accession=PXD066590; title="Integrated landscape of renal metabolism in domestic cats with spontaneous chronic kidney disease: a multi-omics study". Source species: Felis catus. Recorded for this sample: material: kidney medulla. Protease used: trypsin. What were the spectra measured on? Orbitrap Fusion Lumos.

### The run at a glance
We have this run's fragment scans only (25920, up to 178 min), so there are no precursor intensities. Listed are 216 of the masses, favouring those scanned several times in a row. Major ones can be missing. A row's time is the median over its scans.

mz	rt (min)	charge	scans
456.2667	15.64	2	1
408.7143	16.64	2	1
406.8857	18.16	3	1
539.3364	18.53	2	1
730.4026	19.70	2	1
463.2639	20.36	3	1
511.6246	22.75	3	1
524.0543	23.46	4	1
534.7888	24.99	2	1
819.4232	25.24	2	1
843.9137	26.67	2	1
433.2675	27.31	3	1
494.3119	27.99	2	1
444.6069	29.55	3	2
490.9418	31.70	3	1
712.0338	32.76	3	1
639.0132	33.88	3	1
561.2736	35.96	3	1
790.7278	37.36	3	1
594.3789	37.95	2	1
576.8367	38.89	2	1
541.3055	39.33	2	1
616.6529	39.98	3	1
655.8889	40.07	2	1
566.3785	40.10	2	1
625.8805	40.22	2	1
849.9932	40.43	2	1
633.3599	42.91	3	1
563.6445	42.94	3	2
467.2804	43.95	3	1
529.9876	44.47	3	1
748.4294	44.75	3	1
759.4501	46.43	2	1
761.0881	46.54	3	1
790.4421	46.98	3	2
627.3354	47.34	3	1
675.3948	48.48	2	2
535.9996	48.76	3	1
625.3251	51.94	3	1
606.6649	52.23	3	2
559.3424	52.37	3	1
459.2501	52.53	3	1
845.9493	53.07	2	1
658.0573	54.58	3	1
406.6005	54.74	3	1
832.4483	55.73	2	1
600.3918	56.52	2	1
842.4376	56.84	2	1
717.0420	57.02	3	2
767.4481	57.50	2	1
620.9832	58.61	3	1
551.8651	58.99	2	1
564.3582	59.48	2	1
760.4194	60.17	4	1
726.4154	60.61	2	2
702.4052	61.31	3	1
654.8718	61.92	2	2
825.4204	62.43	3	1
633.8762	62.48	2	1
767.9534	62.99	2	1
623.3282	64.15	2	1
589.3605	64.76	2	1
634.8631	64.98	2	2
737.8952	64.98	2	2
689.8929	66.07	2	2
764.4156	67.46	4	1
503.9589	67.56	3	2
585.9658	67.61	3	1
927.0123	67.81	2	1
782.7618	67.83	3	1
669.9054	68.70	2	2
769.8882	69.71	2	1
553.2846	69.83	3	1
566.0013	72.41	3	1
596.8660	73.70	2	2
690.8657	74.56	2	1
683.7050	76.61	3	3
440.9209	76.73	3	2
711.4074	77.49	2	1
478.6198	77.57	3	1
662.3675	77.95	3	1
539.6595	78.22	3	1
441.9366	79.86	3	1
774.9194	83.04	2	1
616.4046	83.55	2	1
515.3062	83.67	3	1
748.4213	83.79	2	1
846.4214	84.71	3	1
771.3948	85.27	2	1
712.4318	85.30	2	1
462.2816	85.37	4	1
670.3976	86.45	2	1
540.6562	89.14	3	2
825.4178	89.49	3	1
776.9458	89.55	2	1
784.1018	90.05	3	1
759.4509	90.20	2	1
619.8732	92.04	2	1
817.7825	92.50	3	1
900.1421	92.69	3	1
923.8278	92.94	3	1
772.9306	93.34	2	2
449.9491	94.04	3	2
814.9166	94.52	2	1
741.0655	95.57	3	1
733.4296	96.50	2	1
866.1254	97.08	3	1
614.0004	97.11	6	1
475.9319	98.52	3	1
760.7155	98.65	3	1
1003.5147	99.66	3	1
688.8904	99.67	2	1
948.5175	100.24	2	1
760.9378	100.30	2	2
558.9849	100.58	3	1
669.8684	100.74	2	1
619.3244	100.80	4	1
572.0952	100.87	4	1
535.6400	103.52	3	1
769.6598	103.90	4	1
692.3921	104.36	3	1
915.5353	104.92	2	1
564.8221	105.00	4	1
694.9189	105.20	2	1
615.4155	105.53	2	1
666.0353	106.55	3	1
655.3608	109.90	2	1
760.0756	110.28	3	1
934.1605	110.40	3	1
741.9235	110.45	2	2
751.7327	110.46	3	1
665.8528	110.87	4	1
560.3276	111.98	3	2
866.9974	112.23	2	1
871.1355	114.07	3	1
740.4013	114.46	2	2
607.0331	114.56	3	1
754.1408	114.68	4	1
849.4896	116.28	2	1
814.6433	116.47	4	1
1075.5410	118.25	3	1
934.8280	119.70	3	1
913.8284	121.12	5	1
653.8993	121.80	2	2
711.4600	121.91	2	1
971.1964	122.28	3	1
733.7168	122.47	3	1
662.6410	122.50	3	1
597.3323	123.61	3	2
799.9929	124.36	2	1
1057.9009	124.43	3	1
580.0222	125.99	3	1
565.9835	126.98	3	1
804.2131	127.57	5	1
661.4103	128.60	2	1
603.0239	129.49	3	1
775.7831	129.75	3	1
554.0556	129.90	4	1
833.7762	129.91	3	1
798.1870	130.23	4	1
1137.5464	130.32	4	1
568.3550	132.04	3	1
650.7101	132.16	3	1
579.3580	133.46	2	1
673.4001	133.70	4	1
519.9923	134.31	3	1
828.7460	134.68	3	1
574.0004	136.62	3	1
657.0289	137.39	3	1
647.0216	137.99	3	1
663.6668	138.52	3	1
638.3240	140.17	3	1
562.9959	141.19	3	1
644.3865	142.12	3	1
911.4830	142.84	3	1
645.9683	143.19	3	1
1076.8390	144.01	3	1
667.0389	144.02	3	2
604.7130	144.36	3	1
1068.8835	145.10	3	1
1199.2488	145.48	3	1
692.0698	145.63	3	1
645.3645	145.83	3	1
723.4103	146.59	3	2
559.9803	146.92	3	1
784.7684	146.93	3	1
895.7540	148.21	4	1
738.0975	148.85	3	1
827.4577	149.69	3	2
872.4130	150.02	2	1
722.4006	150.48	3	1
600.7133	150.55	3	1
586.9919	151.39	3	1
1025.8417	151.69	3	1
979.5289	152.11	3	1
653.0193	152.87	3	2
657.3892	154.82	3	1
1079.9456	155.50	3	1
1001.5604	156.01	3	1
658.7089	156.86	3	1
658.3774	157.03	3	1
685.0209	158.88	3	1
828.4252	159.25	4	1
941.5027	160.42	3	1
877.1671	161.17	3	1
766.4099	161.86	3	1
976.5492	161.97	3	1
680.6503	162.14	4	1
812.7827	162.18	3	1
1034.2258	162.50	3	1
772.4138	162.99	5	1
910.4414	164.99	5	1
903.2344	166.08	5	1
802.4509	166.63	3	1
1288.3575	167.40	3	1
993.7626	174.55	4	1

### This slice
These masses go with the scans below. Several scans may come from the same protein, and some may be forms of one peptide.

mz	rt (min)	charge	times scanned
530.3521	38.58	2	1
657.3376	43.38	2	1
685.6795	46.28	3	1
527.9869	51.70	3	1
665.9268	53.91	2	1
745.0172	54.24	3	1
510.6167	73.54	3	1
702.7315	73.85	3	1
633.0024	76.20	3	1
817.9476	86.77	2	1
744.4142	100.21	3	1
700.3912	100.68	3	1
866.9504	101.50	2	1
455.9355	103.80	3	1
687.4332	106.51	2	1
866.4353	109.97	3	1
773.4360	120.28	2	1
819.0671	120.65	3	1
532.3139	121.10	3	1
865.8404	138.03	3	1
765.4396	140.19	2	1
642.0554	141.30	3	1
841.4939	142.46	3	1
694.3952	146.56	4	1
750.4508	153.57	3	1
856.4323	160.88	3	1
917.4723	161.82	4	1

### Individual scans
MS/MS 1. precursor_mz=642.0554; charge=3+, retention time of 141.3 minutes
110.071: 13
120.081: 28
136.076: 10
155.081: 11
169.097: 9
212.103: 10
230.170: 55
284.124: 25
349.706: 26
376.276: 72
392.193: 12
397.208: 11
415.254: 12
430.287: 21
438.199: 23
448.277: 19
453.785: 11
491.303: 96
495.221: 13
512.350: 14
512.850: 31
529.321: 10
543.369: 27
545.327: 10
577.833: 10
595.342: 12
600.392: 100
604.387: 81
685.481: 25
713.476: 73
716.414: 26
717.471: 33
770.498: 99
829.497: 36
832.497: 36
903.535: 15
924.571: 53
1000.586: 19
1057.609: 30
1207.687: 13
Matches:
1) [TMT6plex]-TVLGIGPGPADLIDK[TMT6plex] | 99%
Assigned peaks: 155.08 -> internal-GP; 169.10 -> internal-PA; 212.10 -> internal-GPG; 230.17 -> whole tag; 284.12 -> internal-PAD; 376.28 -> y1; 397.21 -> internal-PADL; 430.29 -> b2; 438.20 -> internal-PGPAD; 491.30 -> y2; 543.37 -> b3; 577.83 -> y9(2+); 600.39 -> b4; 604.39 -> y3; 685.48 -> a5; 713.48 -> b5; 717.47 -> y4; 770.50 -> b6; 832.50 -> y5; 903.54 -> y6; 924.57 -> b8; 1000.59 -> y7; 1057.61 -> y8; 1207.69 -> b11

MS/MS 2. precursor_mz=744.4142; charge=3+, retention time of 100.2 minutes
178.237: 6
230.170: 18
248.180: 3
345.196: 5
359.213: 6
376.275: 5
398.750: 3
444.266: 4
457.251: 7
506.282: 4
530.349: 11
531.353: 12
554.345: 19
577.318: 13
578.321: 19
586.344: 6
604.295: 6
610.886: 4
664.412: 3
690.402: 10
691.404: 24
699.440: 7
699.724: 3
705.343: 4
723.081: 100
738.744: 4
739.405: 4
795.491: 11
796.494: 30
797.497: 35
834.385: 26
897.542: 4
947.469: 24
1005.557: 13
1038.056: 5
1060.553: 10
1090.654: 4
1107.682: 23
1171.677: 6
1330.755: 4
Matches:
1) [TMT6plex]-DVC[Carbamidomethyl]TELLPLM[Oxidation]K[TMT6plex]PQGR | 99%
Assigned peaks: 230.17 -> whole tag; 345.20 -> b1; 444.27 -> b2; 457.25 -> y4; 554.35 -> y8-CH4SO(2+); 586.34 -> y8(2+); 604.30 -> b3; 705.34 -> b4; 723.08 -> precursor-CH4SO(3+); 738.74 -> precursor-NH3(3+); 834.39 -> b5; 897.54 -> y6-CH4SO; 947.47 -> b6; 1060.55 -> b7; 1107.68 -> y8-CH4SO; 1171.68 -> y8

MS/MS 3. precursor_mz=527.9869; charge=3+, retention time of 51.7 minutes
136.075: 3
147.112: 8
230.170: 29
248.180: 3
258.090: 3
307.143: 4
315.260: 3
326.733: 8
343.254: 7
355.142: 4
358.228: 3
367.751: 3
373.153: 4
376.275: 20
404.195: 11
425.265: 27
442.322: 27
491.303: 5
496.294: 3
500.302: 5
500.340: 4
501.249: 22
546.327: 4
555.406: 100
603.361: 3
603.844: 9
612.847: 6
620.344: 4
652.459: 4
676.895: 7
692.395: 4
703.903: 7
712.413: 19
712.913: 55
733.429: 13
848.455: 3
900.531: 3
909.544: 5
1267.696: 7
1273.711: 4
Matches:
1) [TMT6plex]-FK[TMT6plex]DLEDK[TMT6plex] | 99%
Assigned peaks: 230.17 -> whole tag; 367.75 -> b2(2+); 376.28 -> y1; 425.27 -> b3(2+); 491.30 -> y2; 546.33 -> b5(2+); 603.36 -> y6(2+); 603.84 -> b6(2+); 620.34 -> y3; 733.43 -> y4; 848.46 -> y5

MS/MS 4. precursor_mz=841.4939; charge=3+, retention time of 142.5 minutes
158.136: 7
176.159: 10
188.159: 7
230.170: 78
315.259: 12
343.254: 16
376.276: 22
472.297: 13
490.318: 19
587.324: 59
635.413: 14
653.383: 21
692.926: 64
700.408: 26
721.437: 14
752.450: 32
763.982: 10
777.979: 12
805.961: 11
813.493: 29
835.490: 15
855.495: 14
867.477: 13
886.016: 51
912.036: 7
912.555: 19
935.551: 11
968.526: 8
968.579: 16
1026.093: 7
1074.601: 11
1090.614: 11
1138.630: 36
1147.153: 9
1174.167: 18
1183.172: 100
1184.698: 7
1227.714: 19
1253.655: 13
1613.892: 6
Matches:
1) [TMT6plex]-LEDLIVK[TMT6plex]DGLTDVYNK[TMT6plex] | 99%
Assigned peaks: 230.17 -> whole tag; 315.26 -> a1; 343.25 -> b1; 376.28 -> y1; 472.30 -> b2; 490.32 -> y2; 587.32 -> b3; 635.41 -> b7(2+); 653.38 -> y3; 692.93 -> b8(2+); 700.41 -> b4; 721.44 -> b9(2+); 752.45 -> y4; 777.98 -> b10(2+); 805.96 -> y10(2+); 813.49 -> b5; 835.49 -> precursor-H2O(3+); 855.50 -> y11(2+); 867.48 -> y5; 886.02 -> b12(2+); 912.04 -> y12(2+); 912.56 -> b6; 935.55 -> b13(2+); 968.53 -> y6; 968.58 -> y13(2+); 1026.09 -> y14(2+); 1090.61 -> y15(2+); 1138.63 -> y8; 1253.66 -> y9

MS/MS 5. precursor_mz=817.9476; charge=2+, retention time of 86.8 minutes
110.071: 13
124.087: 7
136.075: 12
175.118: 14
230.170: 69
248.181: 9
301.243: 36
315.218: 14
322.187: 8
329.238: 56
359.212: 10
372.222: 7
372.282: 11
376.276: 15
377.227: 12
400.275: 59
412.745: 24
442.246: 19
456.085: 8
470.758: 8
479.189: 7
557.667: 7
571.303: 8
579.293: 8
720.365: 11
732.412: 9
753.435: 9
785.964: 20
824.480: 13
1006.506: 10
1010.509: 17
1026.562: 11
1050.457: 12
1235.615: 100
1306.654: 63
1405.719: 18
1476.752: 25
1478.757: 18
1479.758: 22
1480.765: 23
Matches:
1) [TMT6plex]-VAPQGAAMAVSTFR | 99%
Assigned peaks: 175.12 -> y1; 230.17 -> whole tag; 301.24 -> a1; 322.19 -> y2; 329.24 -> b1; 372.28 -> a2; 400.28 -> b2; 824.48 -> b7; 1010.51 -> y10; 1026.56 -> b9; 1235.62 -> y12; 1306.65 -> y13

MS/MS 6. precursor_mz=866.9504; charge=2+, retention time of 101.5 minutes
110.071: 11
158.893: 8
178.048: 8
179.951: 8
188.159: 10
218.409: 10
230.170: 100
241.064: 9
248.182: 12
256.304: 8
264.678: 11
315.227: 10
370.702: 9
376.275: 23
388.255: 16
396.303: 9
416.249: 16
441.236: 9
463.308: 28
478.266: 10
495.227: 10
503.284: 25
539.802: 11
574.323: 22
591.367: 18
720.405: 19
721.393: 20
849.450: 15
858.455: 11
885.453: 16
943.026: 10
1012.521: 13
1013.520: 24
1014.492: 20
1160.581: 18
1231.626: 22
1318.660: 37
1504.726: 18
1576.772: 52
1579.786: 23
Matches:
1) [TMT6plex]-WSAFYEEQSK[TMT6plex] | 99%
Assigned peaks: 230.17 -> whole tag; 376.28 -> y1; 388.26 -> a1; 416.25 -> b1; 463.31 -> y2; 503.28 -> b2; 574.32 -> b3; 591.37 -> y3; 720.41 -> y4; 721.39 -> b4; 849.45 -> y5; 1012.52 -> y6

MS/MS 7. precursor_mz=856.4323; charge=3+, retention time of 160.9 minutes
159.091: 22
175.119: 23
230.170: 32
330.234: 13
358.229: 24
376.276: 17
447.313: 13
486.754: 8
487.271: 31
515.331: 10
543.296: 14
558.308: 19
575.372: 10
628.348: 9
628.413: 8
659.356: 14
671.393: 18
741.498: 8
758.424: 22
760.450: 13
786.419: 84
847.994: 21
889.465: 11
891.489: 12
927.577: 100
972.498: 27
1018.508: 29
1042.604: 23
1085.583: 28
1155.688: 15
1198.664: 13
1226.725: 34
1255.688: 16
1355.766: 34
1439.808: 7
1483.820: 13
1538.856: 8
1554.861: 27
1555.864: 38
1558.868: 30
Matches:
1) [TMT6plex]-SVNEVMEWMNNLMNAQAK[TMT6plex] | 99%
Assigned peaks: 159.09 -> immonium W; 230.17 -> whole tag; 376.28 -> y1; 447.31 -> y2; 575.37 -> y3; 659.36 -> b4; 758.42 -> b5; 760.45 -> y5; 889.47 -> b6; 891.49 -> y6; 1018.51 -> b7

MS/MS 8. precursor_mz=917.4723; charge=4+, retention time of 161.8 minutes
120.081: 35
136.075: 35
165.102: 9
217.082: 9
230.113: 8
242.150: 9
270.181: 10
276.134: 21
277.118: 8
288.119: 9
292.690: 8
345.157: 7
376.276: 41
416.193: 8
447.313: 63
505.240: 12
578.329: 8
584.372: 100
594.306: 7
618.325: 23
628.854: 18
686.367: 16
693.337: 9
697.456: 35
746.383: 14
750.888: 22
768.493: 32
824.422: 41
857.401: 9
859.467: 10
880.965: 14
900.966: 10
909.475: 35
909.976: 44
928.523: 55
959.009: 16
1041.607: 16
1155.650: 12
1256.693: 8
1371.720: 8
Matches:
1) FQSAAIGALQEASEAYLVGLFEDTNLC[Carbamidomethyl]AIHAK[TMT6plex] | 99%
Assigned peaks: 120.08 -> immonium F; 136.08 -> immonium Y; 217.08 -> internal-SE; 230.11 -> internal-SAA; 242.15 -> internal-LQ; 270.18 -> internal-LVG; 276.13 -> b2; 277.12 -> internal-FE; 288.12 -> internal-EAS; 292.69 -> y3(2+); 345.16 -> b3-H2O; 376.28 -> y1; 416.19 -> b4-H2O; 447.31 -> y2; 505.24 -> b5; 578.33 -> y8(2+); 584.37 -> y3; 618.33 -> b6; 628.85 -> y9(2+); 686.37 -> y10(2+); 697.46 -> y4; 746.38 -> b8; 750.89 -> y11(2+); 768.49 -> y5; 824.42 -> y12(2+); 859.47 -> b9; 880.97 -> y13(2+); 900.97 -> y14-NH3(2+); 909.48 -> y14(2+); 909.98 -> y14(2+) iso1; 928.52 -> y6; 959.01 -> y15(2+); 1041.61 -> y7; 1155.65 -> y8; 1256.69 -> y9; 1371.72 -> y10

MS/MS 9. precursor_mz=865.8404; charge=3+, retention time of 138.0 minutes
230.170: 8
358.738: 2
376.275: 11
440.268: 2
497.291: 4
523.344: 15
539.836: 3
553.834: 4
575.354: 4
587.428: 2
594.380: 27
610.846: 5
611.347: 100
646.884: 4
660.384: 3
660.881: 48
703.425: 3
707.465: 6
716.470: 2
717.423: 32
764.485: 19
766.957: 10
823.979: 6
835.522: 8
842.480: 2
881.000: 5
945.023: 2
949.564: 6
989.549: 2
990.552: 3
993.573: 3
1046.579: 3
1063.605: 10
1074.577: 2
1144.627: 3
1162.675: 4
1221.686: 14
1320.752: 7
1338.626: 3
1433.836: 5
Matches:
1) [TMT6plex]-K[TMT6plex]EYGGLDVLVNNAGIAFK[TMT6plex] | 99%
Assigned peaks: 230.17 -> whole tag; 358.74 -> b2(2+); 376.28 -> y1; 440.27 -> b3(2+); 497.29 -> b5(2+); 523.34 -> y2; 553.83 -> b6(2+); 587.43 -> b1; 594.38 -> y3; 611.35 -> b7(2+); 660.88 -> b8(2+); 707.47 -> y4; 716.47 -> b2; 717.42 -> b9(2+); 764.49 -> y5; 766.96 -> b10(2+); 823.98 -> b11(2+); 835.52 -> y6; 881.00 -> b12(2+); 945.02 -> b14(2+); 949.56 -> y7; 993.57 -> b5; 1046.58 -> y8-NH3; 1063.61 -> y8; 1162.68 -> y9; 1221.69 -> b7; 1320.75 -> b8; 1433.84 -> b9

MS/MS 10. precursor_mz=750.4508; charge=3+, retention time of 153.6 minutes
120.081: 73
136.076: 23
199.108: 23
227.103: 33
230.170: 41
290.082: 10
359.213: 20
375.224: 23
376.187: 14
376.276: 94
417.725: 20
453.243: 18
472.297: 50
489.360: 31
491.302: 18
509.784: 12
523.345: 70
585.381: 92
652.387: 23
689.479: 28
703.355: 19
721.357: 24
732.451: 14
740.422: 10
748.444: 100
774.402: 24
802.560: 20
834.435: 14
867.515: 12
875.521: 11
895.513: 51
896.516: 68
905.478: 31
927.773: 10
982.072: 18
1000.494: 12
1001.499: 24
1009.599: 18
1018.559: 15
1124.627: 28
Matches:
1) [TMT6plex]-ESSSTIALTSQILTVLK[TMT6plex] | 99%
Assigned peaks: 230.17 -> whole tag; 359.21 -> b1; 376.28 -> y1; 489.36 -> y2; 689.48 -> y4; 721.36 -> b5; 802.56 -> y5; 834.44 -> b6; 905.48 -> b7; 1018.56 -> b8

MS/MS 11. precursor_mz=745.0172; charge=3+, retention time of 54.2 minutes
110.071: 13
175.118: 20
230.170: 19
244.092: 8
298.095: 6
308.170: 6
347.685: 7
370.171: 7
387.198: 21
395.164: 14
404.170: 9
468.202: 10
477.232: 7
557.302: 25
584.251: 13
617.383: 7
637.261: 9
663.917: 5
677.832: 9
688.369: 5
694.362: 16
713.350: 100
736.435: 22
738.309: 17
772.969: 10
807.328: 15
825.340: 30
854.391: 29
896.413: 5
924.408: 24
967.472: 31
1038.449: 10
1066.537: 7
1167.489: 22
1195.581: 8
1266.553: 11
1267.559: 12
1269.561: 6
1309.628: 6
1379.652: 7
Matches:
1) [TMT6plex]-SC[Carbamidomethyl]C[Carbamidomethyl]TSVNEVIC[Carbamidomethyl]HGIPDR | 99%
Assigned peaks: 110.07 -> immonium H; 175.12 -> y1; 230.17 -> whole tag; 244.09 -> internal-NE; 298.10 -> internal-C[Carbamidomethyl]H; 308.17 -> internal-HGI; 347.69 -> y6(2+); 370.17 -> y3-NH3; 387.20 -> y3; 468.20 -> internal-IC[Carbamidomethyl]HG; 477.23 -> b2; 557.30 -> y5; 637.26 -> b3; 694.36 -> y6; 738.31 -> b4; 807.33 -> b5-H2O; 825.34 -> b5; 854.39 -> y7; 896.41 -> a6; 924.41 -> b6; 967.47 -> y8; 1038.45 -> b7; 1066.54 -> y9; 1167.49 -> b8; 1195.58 -> y10; 1266.55 -> b9; 1267.56 -> b9 iso1; 1309.63 -> y11; 1379.65 -> b10

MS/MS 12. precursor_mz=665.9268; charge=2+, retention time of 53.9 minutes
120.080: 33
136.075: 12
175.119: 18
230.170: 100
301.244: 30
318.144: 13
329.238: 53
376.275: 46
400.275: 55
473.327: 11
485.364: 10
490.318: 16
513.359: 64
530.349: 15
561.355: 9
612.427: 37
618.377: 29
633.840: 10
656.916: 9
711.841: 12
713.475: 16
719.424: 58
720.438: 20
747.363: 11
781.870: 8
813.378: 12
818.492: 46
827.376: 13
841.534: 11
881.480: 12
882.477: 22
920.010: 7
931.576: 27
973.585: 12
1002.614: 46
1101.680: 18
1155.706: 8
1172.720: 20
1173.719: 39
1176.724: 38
Matches:
1) [TMT6plex]-VALVTGANK[TMT6plex] | 99%
Assigned peaks: 230.17 -> whole tag; 301.24 -> a1; 329.24 -> b1; 376.28 -> y1; 400.28 -> b2; 485.36 -> a3; 490.32 -> y2; 513.36 -> b3; 561.36 -> y3; 612.43 -> b4; 618.38 -> y4; 656.92 -> precursor-H2O(2+); 713.48 -> b5; 719.42 -> y5; 818.49 -> y6; 841.53 -> b7; 931.58 -> y7; 1002.61 -> y8

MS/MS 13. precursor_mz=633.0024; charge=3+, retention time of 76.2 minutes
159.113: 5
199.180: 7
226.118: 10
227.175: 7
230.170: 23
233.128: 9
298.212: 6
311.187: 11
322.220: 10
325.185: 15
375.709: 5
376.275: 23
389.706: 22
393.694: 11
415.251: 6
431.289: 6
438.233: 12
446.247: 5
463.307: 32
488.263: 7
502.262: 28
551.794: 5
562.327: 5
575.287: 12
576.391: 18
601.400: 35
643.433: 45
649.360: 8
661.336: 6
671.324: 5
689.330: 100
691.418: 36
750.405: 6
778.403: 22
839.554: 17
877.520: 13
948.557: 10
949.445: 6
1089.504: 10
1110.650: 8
Matches:
1) [TMT6plex]-SEENPYASVDLSK[TMT6plex] | 99%
Assigned peaks: 230.17 -> whole tag; 376.28 -> y1; 446.25 -> b2; 463.31 -> y2; 575.29 -> b3; 576.39 -> y3; 661.34 -> a4; 671.32 -> b4-H2O; 689.33 -> b4; 691.42 -> y4; 877.52 -> y6; 948.56 -> y7; 949.45 -> b6; 1089.50 -> b8-H2O

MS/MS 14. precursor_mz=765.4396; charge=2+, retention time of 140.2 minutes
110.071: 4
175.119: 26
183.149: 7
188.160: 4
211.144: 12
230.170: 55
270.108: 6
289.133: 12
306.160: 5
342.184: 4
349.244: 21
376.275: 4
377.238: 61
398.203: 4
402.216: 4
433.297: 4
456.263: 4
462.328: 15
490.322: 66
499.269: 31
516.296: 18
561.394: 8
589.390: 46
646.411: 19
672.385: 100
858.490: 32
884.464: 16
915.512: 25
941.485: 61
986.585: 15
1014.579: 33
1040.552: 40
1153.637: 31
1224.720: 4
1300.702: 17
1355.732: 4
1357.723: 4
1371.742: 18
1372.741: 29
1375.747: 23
Matches:
1) [TMT6plex]-FLVGPDGVPLMR | 99%
Assigned peaks: 175.12 -> y1; 183.15 -> internal-PL-CO; 211.14 -> internal-PL; 230.17 -> whole tag; 270.11 -> internal-GPD; 289.13 -> y2-NH3; 306.16 -> y2; 342.18 -> internal-PLM; 349.24 -> a1; 377.24 -> b1; 402.22 -> y3-NH3; 462.33 -> a2; 490.32 -> b2; 499.27 -> y4-NH3; 516.30 -> y4; 561.39 -> a3; 589.39 -> b3; 646.41 -> b4; 672.39 -> y6; 858.49 -> b6; 884.46 -> y8; 915.51 -> b7; 941.49 -> y9; 986.59 -> a8; 1014.58 -> b8; 1040.55 -> y10; 1153.64 -> y11; 1224.72 -> b10

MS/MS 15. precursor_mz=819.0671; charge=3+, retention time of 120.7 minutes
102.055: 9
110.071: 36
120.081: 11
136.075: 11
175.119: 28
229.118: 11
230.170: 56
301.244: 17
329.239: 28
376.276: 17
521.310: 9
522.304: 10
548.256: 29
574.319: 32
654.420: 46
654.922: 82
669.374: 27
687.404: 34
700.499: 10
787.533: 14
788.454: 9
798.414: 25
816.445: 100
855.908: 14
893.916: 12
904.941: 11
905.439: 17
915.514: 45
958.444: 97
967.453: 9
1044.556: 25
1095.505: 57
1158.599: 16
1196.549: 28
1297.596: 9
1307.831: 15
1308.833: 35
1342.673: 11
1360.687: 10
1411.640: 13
Matches:
1) [TMT6plex]-WGTIEVENTTHC[Carbamidomethyl]EFAYLR | 99%
Assigned peaks: 102.06 -> immonium E; 110.07 -> immonium H; 120.08 -> immonium F; 136.08 -> immonium Y; 175.12 -> y1; 229.12 -> internal-EV; 230.17 -> whole tag; 522.30 -> y4; 548.26 -> y8(2+); 574.32 -> b3; 669.37 -> y5; 687.40 -> b4; 788.45 -> a5; 798.41 -> y6; 816.45 -> b5; 893.92 -> b13(2+); 915.51 -> b6; 958.44 -> y7; 967.45 -> b14(2+); 1044.56 -> b7; 1095.51 -> y8; 1158.60 -> b8; 1196.55 -> y9; 1297.60 -> y10; 1342.67 -> b10-H2O; 1360.69 -> b10; 1411.64 -> y11

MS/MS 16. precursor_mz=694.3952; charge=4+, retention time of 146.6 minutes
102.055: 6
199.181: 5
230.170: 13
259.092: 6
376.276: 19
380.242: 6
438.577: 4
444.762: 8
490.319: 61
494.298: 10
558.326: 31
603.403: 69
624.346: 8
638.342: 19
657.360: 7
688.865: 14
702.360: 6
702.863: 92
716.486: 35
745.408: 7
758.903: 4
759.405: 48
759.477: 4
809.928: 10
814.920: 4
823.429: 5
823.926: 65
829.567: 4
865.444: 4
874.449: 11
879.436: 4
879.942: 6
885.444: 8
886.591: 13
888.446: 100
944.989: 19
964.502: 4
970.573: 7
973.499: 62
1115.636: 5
Matches:
1) [TMT6plex]-K[TMT6plex]GDEVQC[Carbamidomethyl]EIEELGIIINK[TMT6plex] | 99%
Assigned peaks: 102.06 -> immonium E; 230.17 -> whole tag; 259.09 -> internal-EE; 376.28 -> y1; 380.24 -> b3(2+); 444.76 -> b4(2+); 490.32 -> y2; 494.30 -> b5(2+); 558.33 -> b6(2+); 603.40 -> y3; 638.34 -> b7(2+); 702.86 -> b8(2+); 716.49 -> y4; 759.41 -> b9(2+); 759.48 -> b3; 814.92 -> b10-H2O(2+); 823.93 -> b10(2+); 829.57 -> y5; 879.44 -> b11-H2O(2+); 879.94 -> b11-NH3(2+); 886.59 -> y6; 888.45 -> b11(2+); 944.99 -> b12(2+); 964.50 -> b13-H2O(2+); 973.50 -> b13(2+); 1115.64 -> b6

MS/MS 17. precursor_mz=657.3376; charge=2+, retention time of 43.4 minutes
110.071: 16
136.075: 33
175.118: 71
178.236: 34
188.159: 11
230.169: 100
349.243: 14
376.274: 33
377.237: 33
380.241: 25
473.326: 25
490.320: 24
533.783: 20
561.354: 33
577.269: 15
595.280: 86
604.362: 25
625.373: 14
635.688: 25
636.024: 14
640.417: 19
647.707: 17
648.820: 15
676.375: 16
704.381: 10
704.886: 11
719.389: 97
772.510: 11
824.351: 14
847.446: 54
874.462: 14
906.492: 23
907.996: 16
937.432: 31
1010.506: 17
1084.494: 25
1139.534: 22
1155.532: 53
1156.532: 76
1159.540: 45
Matches:
1) [TMT6plex]-FINDQYER | 99%
Assigned peaks: 136.08 -> immonium Y; 175.12 -> y1; 230.17 -> whole tag; 349.24 -> a1; 377.24 -> b1; 490.32 -> b2; 577.27 -> y4-H2O; 595.28 -> y4; 604.36 -> b3; 648.82 -> precursor-NH3(2+); 719.39 -> b4; 824.35 -> y6; 847.45 -> b5; 937.43 -> y7; 1010.51 -> b6

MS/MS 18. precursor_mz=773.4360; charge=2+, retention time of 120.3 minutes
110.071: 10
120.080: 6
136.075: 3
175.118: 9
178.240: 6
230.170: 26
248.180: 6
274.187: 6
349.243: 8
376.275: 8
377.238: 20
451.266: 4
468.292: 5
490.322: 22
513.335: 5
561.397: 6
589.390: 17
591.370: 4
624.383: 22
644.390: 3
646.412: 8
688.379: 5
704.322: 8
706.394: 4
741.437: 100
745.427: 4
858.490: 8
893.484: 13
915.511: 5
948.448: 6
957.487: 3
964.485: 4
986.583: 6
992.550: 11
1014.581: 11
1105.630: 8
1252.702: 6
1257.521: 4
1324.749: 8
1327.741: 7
Against scan 14, this peptide measures about 15.99 Da heavier. Shared peaks include scan 14's b1, b2, b3, b4, b6, b7, b8 and y1. Moved by the same mass: that scan's y6 to 688.38, y9 to 957.49.
Matches:
1) [TMT6plex]-FLVGPDGVPLM[Oxidation]R | 99%
Assigned peaks: 120.08 -> immonium F; 175.12 -> y1; 230.17 -> whole tag; 349.24 -> a1; 377.24 -> b1; 468.29 -> y4-CH4SO; 490.32 -> b2; 561.40 -> a3; 589.39 -> b3; 624.38 -> y6-CH4SO; 646.41 -> b4; 688.38 -> y6; 741.44 -> precursor-CH4SO(2+); 858.49 -> b6; 893.48 -> y9-CH4SO; 915.51 -> b7; 957.49 -> y9; 986.58 -> a8; 992.55 -> y10-CH4SO; 1014.58 -> b8; 1105.63 -> y11-CH4SO

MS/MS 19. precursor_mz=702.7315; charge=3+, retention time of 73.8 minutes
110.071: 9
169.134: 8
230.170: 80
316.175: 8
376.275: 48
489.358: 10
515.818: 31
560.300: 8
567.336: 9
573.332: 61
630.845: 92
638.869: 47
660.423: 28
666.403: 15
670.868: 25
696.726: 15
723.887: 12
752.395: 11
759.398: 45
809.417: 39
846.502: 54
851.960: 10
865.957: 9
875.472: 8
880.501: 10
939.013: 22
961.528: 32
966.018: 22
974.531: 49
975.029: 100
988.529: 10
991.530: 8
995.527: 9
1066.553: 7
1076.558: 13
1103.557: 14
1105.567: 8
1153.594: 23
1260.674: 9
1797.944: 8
Matches:
1) [TMT6plex]-GGTLK[TMT6plex]DDDWGNIK[TMT6plex] | 99%
Assigned peaks: 230.17 -> whole tag; 376.28 -> y1; 489.36 -> y2; 515.82 -> b6(2+); 573.33 -> b7(2+); 630.85 -> b8(2+); 660.42 -> y4; 696.73 -> precursor-H2O(3+); 723.89 -> b9(2+); 752.40 -> b10(2+); 809.42 -> b11(2+); 846.50 -> y5; 865.96 -> b12(2+); 961.53 -> y6; 1076.56 -> y7; 1260.67 -> b8

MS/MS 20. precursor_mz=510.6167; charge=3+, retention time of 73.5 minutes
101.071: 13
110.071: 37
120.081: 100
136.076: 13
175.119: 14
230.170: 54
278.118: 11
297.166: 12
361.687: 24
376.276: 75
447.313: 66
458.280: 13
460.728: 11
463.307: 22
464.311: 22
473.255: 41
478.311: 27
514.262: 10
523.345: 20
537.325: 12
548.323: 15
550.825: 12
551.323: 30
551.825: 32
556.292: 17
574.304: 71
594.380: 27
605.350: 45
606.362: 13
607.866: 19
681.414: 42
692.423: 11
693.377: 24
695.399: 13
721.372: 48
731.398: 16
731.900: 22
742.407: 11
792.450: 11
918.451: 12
Matches:
1) [TMT6plex]-AGDTFQSFAK[TMT6plex] | 99%
Assigned peaks: 101.07 -> immonium Q; 120.08 -> immonium F; 230.17 -> whole tag; 376.28 -> y1; 447.31 -> y2; 473.26 -> b3; 556.29 -> b4-H2O; 574.30 -> b4; 594.38 -> y3; 681.41 -> y4; 693.38 -> a5; 721.37 -> b5; 792.45 -> y5-NH3; 918.45 -> b7-H2O

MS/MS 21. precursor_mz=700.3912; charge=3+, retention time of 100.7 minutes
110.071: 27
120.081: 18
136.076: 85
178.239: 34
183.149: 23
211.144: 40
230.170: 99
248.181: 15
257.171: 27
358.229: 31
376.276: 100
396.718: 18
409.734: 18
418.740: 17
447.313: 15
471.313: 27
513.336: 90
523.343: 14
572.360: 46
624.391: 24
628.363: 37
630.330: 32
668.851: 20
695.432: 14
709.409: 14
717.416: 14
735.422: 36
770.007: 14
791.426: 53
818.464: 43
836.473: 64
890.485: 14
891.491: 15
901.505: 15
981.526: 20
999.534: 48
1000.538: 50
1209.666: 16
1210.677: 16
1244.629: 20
Matches:
1) [TMT6plex]-QLTYTYPLVYDHK[TMT6plex] | 99%
Assigned peaks: 110.07 -> immonium H; 136.08 -> immonium Y; 183.15 -> internal-PL-CO; 211.14 -> internal-PL; 230.17 -> whole tag; 257.17 -> y2(2+); 358.23 -> b1; 376.28 -> y1; 471.31 -> b2; 513.34 -> y2; 572.36 -> b3; 628.36 -> y3; 717.42 -> b4-H2O; 735.42 -> b4; 791.43 -> y4; 818.46 -> b5-H2O; 836.47 -> b5; 890.49 -> y5; 891.49 -> y5 iso1; 981.53 -> b6-H2O; 999.53 -> b6; 1000.54 -> b6 iso1; 1209.67 -> b8; 1210.68 -> b8 iso1

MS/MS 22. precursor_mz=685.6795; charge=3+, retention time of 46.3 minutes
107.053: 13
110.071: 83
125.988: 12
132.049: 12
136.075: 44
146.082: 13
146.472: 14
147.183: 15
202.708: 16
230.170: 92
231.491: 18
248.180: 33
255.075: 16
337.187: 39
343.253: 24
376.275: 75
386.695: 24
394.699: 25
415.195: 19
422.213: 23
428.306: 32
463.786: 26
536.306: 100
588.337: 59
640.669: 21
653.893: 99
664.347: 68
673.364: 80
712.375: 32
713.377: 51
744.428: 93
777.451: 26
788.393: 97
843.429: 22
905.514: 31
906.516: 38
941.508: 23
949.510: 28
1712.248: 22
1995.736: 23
Matches:
1) [TMT6plex]-VVC[Carbamidomethyl]VGM[Oxidation]NYVDHC[Carbamidomethyl]K[TMT6plex] | 99%
Assigned peaks: 110.07 -> immonium H; 136.08 -> immonium Y; 230.17 -> whole tag; 337.19 -> y3(2+); 376.28 -> y1; 394.70 -> y4(2+); 428.31 -> b2; 536.31 -> y2; 588.34 -> b3; 664.35 -> precursor-CH4SO(3+); 673.36 -> y3; 744.43 -> b5; 788.39 -> y4; 941.51 -> b7-CH4SO

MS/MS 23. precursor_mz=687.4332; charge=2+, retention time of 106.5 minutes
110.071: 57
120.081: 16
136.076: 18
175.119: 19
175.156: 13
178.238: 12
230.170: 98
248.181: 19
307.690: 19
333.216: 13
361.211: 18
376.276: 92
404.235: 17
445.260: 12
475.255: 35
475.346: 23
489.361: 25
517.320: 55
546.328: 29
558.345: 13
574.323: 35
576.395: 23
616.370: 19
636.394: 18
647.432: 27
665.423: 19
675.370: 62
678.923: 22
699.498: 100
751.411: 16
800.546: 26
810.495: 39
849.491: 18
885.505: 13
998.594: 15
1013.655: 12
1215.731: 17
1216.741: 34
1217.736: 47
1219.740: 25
Matches:
1) [TMT6plex]-MNVTPLLK[TMT6plex] | 99%
Assigned peaks: 230.17 -> whole tag; 333.22 -> a1; 361.21 -> b1; 376.28 -> y1; 475.26 -> b2; 489.36 -> y2; 546.33 -> a3; 574.32 -> b3; 675.37 -> b4; 678.92 -> precursor-NH3(2+); 699.50 -> y4; 800.55 -> y5; 885.51 -> b6; 998.59 -> b7; 1013.66 -> y7
Looks chimeric with: [TMT6plex]-SSLPPVLGTESDATVK[TMT6plex] [z=3] - 404.24 -> b2; 475.35 -> y2; 517.32 -> b3; 576.40 -> y3; 647.43 -> y4; 810.50 -> b6; 849.49 -> y6

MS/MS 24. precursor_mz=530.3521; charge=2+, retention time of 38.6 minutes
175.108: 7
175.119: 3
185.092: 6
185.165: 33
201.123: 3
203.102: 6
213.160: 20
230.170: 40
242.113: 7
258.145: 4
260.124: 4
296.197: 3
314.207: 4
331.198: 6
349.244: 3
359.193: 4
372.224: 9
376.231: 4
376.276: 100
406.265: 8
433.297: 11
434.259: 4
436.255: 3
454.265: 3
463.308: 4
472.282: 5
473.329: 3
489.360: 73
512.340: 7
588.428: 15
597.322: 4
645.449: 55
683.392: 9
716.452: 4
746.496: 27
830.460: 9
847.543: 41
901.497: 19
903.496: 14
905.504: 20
Matches: unidentified

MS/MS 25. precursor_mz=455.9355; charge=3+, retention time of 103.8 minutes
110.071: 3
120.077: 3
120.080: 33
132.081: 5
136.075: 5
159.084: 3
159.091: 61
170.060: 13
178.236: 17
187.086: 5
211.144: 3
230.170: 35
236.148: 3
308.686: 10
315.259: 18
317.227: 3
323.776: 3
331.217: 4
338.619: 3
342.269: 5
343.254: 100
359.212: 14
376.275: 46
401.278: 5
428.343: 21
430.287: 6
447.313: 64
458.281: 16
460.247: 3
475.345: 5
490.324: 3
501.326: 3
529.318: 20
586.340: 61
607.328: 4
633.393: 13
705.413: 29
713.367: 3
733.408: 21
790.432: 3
Matches:
1) [TMT6plex]-EVAGFWAK[TMT6plex] | 99%
Assigned peaks: 120.08 -> immonium F; 159.09 -> immonium W; 230.17 -> whole tag; 308.69 -> y3-NH3(2+); 331.22 -> a1; 359.21 -> b1; 376.28 -> y1; 430.29 -> a2; 447.31 -> y2; 458.28 -> b2; 501.33 -> a3; 529.32 -> b3; 586.34 -> b4; 633.39 -> y3; 705.41 -> a5; 733.41 -> b5

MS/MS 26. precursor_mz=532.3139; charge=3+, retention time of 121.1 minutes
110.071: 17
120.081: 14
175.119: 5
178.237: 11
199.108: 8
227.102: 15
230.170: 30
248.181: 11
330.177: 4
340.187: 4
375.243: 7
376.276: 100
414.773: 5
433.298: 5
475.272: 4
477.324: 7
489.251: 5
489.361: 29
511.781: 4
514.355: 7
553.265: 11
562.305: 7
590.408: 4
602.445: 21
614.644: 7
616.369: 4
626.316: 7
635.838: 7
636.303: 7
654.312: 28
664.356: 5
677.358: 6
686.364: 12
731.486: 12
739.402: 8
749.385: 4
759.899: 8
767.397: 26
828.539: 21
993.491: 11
Matches:
1) [TMT6plex]-YC[Carbamidomethyl]TLPEILK[TMT6plex] | 99%
Assigned peaks: 199.11 -> internal-PE-CO; 227.10 -> internal-PE; 230.17 -> whole tag; 340.19 -> internal-LPE; 376.28 -> y1; 414.77 -> y5(2+); 489.36 -> y2; 553.27 -> b2; 602.45 -> y3; 626.32 -> a3; 636.30 -> b3-H2O; 654.31 -> b3; 731.49 -> y4; 739.40 -> a4; 749.39 -> b4-H2O; 767.40 -> b4; 828.54 -> y5; 993.49 -> b6

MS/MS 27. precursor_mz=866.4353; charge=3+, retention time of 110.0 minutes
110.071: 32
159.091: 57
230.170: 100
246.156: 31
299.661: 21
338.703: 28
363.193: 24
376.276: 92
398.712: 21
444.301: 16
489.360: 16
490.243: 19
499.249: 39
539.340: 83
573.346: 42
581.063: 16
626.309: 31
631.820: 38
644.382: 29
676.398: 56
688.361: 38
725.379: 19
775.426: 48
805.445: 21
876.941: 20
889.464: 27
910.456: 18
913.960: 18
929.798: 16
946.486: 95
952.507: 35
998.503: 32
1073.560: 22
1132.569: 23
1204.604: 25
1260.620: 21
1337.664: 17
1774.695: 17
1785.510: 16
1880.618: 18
Matches:
1) [TMT6plex]-LTEAMGGGWQQEQFEHYK[TMT6plex] | 99%
Assigned peaks: 110.07 -> immonium H; 159.09 -> immonium W; 230.17 -> whole tag; 338.70 -> y3(2+); 376.28 -> y1; 444.30 -> b2; 539.34 -> y2; 573.35 -> b3; 644.38 -> b4; 676.40 -> y3; 775.43 -> b5; 805.45 -> y4; 889.46 -> b7; 946.49 -> b8; 952.51 -> y5; 1132.57 -> b9; 1260.62 -> b10; 1337.66 -> y8

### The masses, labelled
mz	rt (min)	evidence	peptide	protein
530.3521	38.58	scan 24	unlabelled	-
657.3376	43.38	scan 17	[TMT6plex]-FINDQYER	SEPTIN9
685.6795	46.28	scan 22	[TMT6plex]-VVC[Carbamidomethyl]VGM[Oxidation]NYVDHC[Carbamidomethyl]K[TMT6plex]	FAHD2A
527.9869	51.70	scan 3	[TMT6plex]-FK[TMT6plex]DLEDK[TMT6plex]	USP14
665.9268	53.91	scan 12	[TMT6plex]-VALVTGANK[TMT6plex]	Carbonyl reductase 1 (A0ABI8AGE4)
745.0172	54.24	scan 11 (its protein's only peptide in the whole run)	[TMT6plex]-SC[Carbamidomethyl]C[Carbamidomethyl]TSVNEVIC[Carbamidomethyl]HGIPDR	METAP1 (rests on one peptide)
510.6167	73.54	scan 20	[TMT6plex]-AGDTFQSFAK[TMT6plex]	DNASE2
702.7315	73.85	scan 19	[TMT6plex]-GGTLK[TMT6plex]DDDWGNIK[TMT6plex]	USP14
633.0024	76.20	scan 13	[TMT6plex]-SEENPYASVDLSK[TMT6plex]	ACE2
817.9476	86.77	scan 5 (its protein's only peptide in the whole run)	[TMT6plex]-VAPQGAAMAVSTFR	C8G (rests on one peptide)
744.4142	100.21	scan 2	[TMT6plex]-DVC[Carbamidomethyl]TELLPLM[Oxidation]K[TMT6plex]PQGR	Carbonyl reductase 1 (A0ABI8AGE4)
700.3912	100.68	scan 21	[TMT6plex]-QLTYTYPLVYDHK[TMT6plex]	DNASE2
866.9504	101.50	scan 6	[TMT6plex]-WSAFYEEQSK[TMT6plex]	ACE2
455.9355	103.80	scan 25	[TMT6plex]-EVAGFWAK[TMT6plex]	GM2A
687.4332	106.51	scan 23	[TMT6plex]-MNVTPLLK[TMT6plex]	ACE2
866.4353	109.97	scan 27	[TMT6plex]-LTEAMGGGWQQEQFEHYK[TMT6plex]	SWAP70
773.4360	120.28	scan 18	[TMT6plex]-FLVGPDGVPLM[Oxidation]R	GPX3
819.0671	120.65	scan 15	[TMT6plex]-WGTIEVENTTHC[Carbamidomethyl]EFAYLR	SEPTIN9
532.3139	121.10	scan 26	[TMT6plex]-YC[Carbamidomethyl]TLPEILK[TMT6plex]	PHYH
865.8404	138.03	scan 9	[TMT6plex]-K[TMT6plex]EYGGLDVLVNNAGIAFK[TMT6plex]	Carbonyl reductase 1 (A0ABI8AGE4)
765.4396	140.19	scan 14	[TMT6plex]-FLVGPDGVPLMR	GPX3
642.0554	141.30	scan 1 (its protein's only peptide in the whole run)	[TMT6plex]-TVLGIGPGPADLIDK[TMT6plex]	PTRH2 (rests on one peptide)
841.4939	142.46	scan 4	[TMT6plex]-LEDLIVK[TMT6plex]DGLTDVYNK[TMT6plex]	ACAT1
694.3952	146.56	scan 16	[TMT6plex]-K[TMT6plex]GDEVQC[Carbamidomethyl]EIEELGIIINK[TMT6plex]	FAHD2A
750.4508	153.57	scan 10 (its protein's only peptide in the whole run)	[TMT6plex]-ESSSTIALTSQILTVLK[TMT6plex]	DFFA (rests on one peptide)
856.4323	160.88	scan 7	[TMT6plex]-SVNEVMEWMNNLMNAQAK[TMT6plex]	HSPA4L
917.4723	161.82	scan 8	FQSAAIGALQEASEAYLVGLFEDTNLC[Carbamidomethyl]AIHAK[TMT6plex]	a variant or close relative of Core Histone H2A/H2B/H3 domain-containing protein (A0ABI7YTW4)

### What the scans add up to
- Scans 2, 9 and 12: 3 peptides of Carbonyl reductase 1 (A0ABI8AGE4). These scans cover residues 7-15, 79-96 and 120-134 of its 263 residues.
- Scans 3 and 19: 2 peptides of Ubiquitin carboxyl-terminal hydrolase (USP14, A0ABI7WMJ3). These scans cover residues 129-141 and 453-459 of its 573 residues.
- Scans 6, 13 and 23: 3 peptides of Angiotensin-converting enzyme 2 (ACE2, Q56H28). These scans cover residues 69-78, 579-586 and 776-788 of its 805 residues.
- Scans 15 and 17: 2 peptides of Septin-type G domain-containing protein (SEPTIN9, A0ABI8A1R4). These scans cover residues 450-457 and 588-605 of its 652 residues.
- Scans 16 and 22: 2 peptides of Fumarylacetoacetase-like C-terminal domain-containing protein (FAHD2A, A0ABI7Y0I2). These scans cover residues 112-124 and 299-316 of its 318 residues.
- Scans 20 and 21: 2 peptides of Deoxyribonuclease-2-alpha (DNASE2, A0ABI8ARS7). These scans cover residues 217-229 and 265-274 of its 416 residues.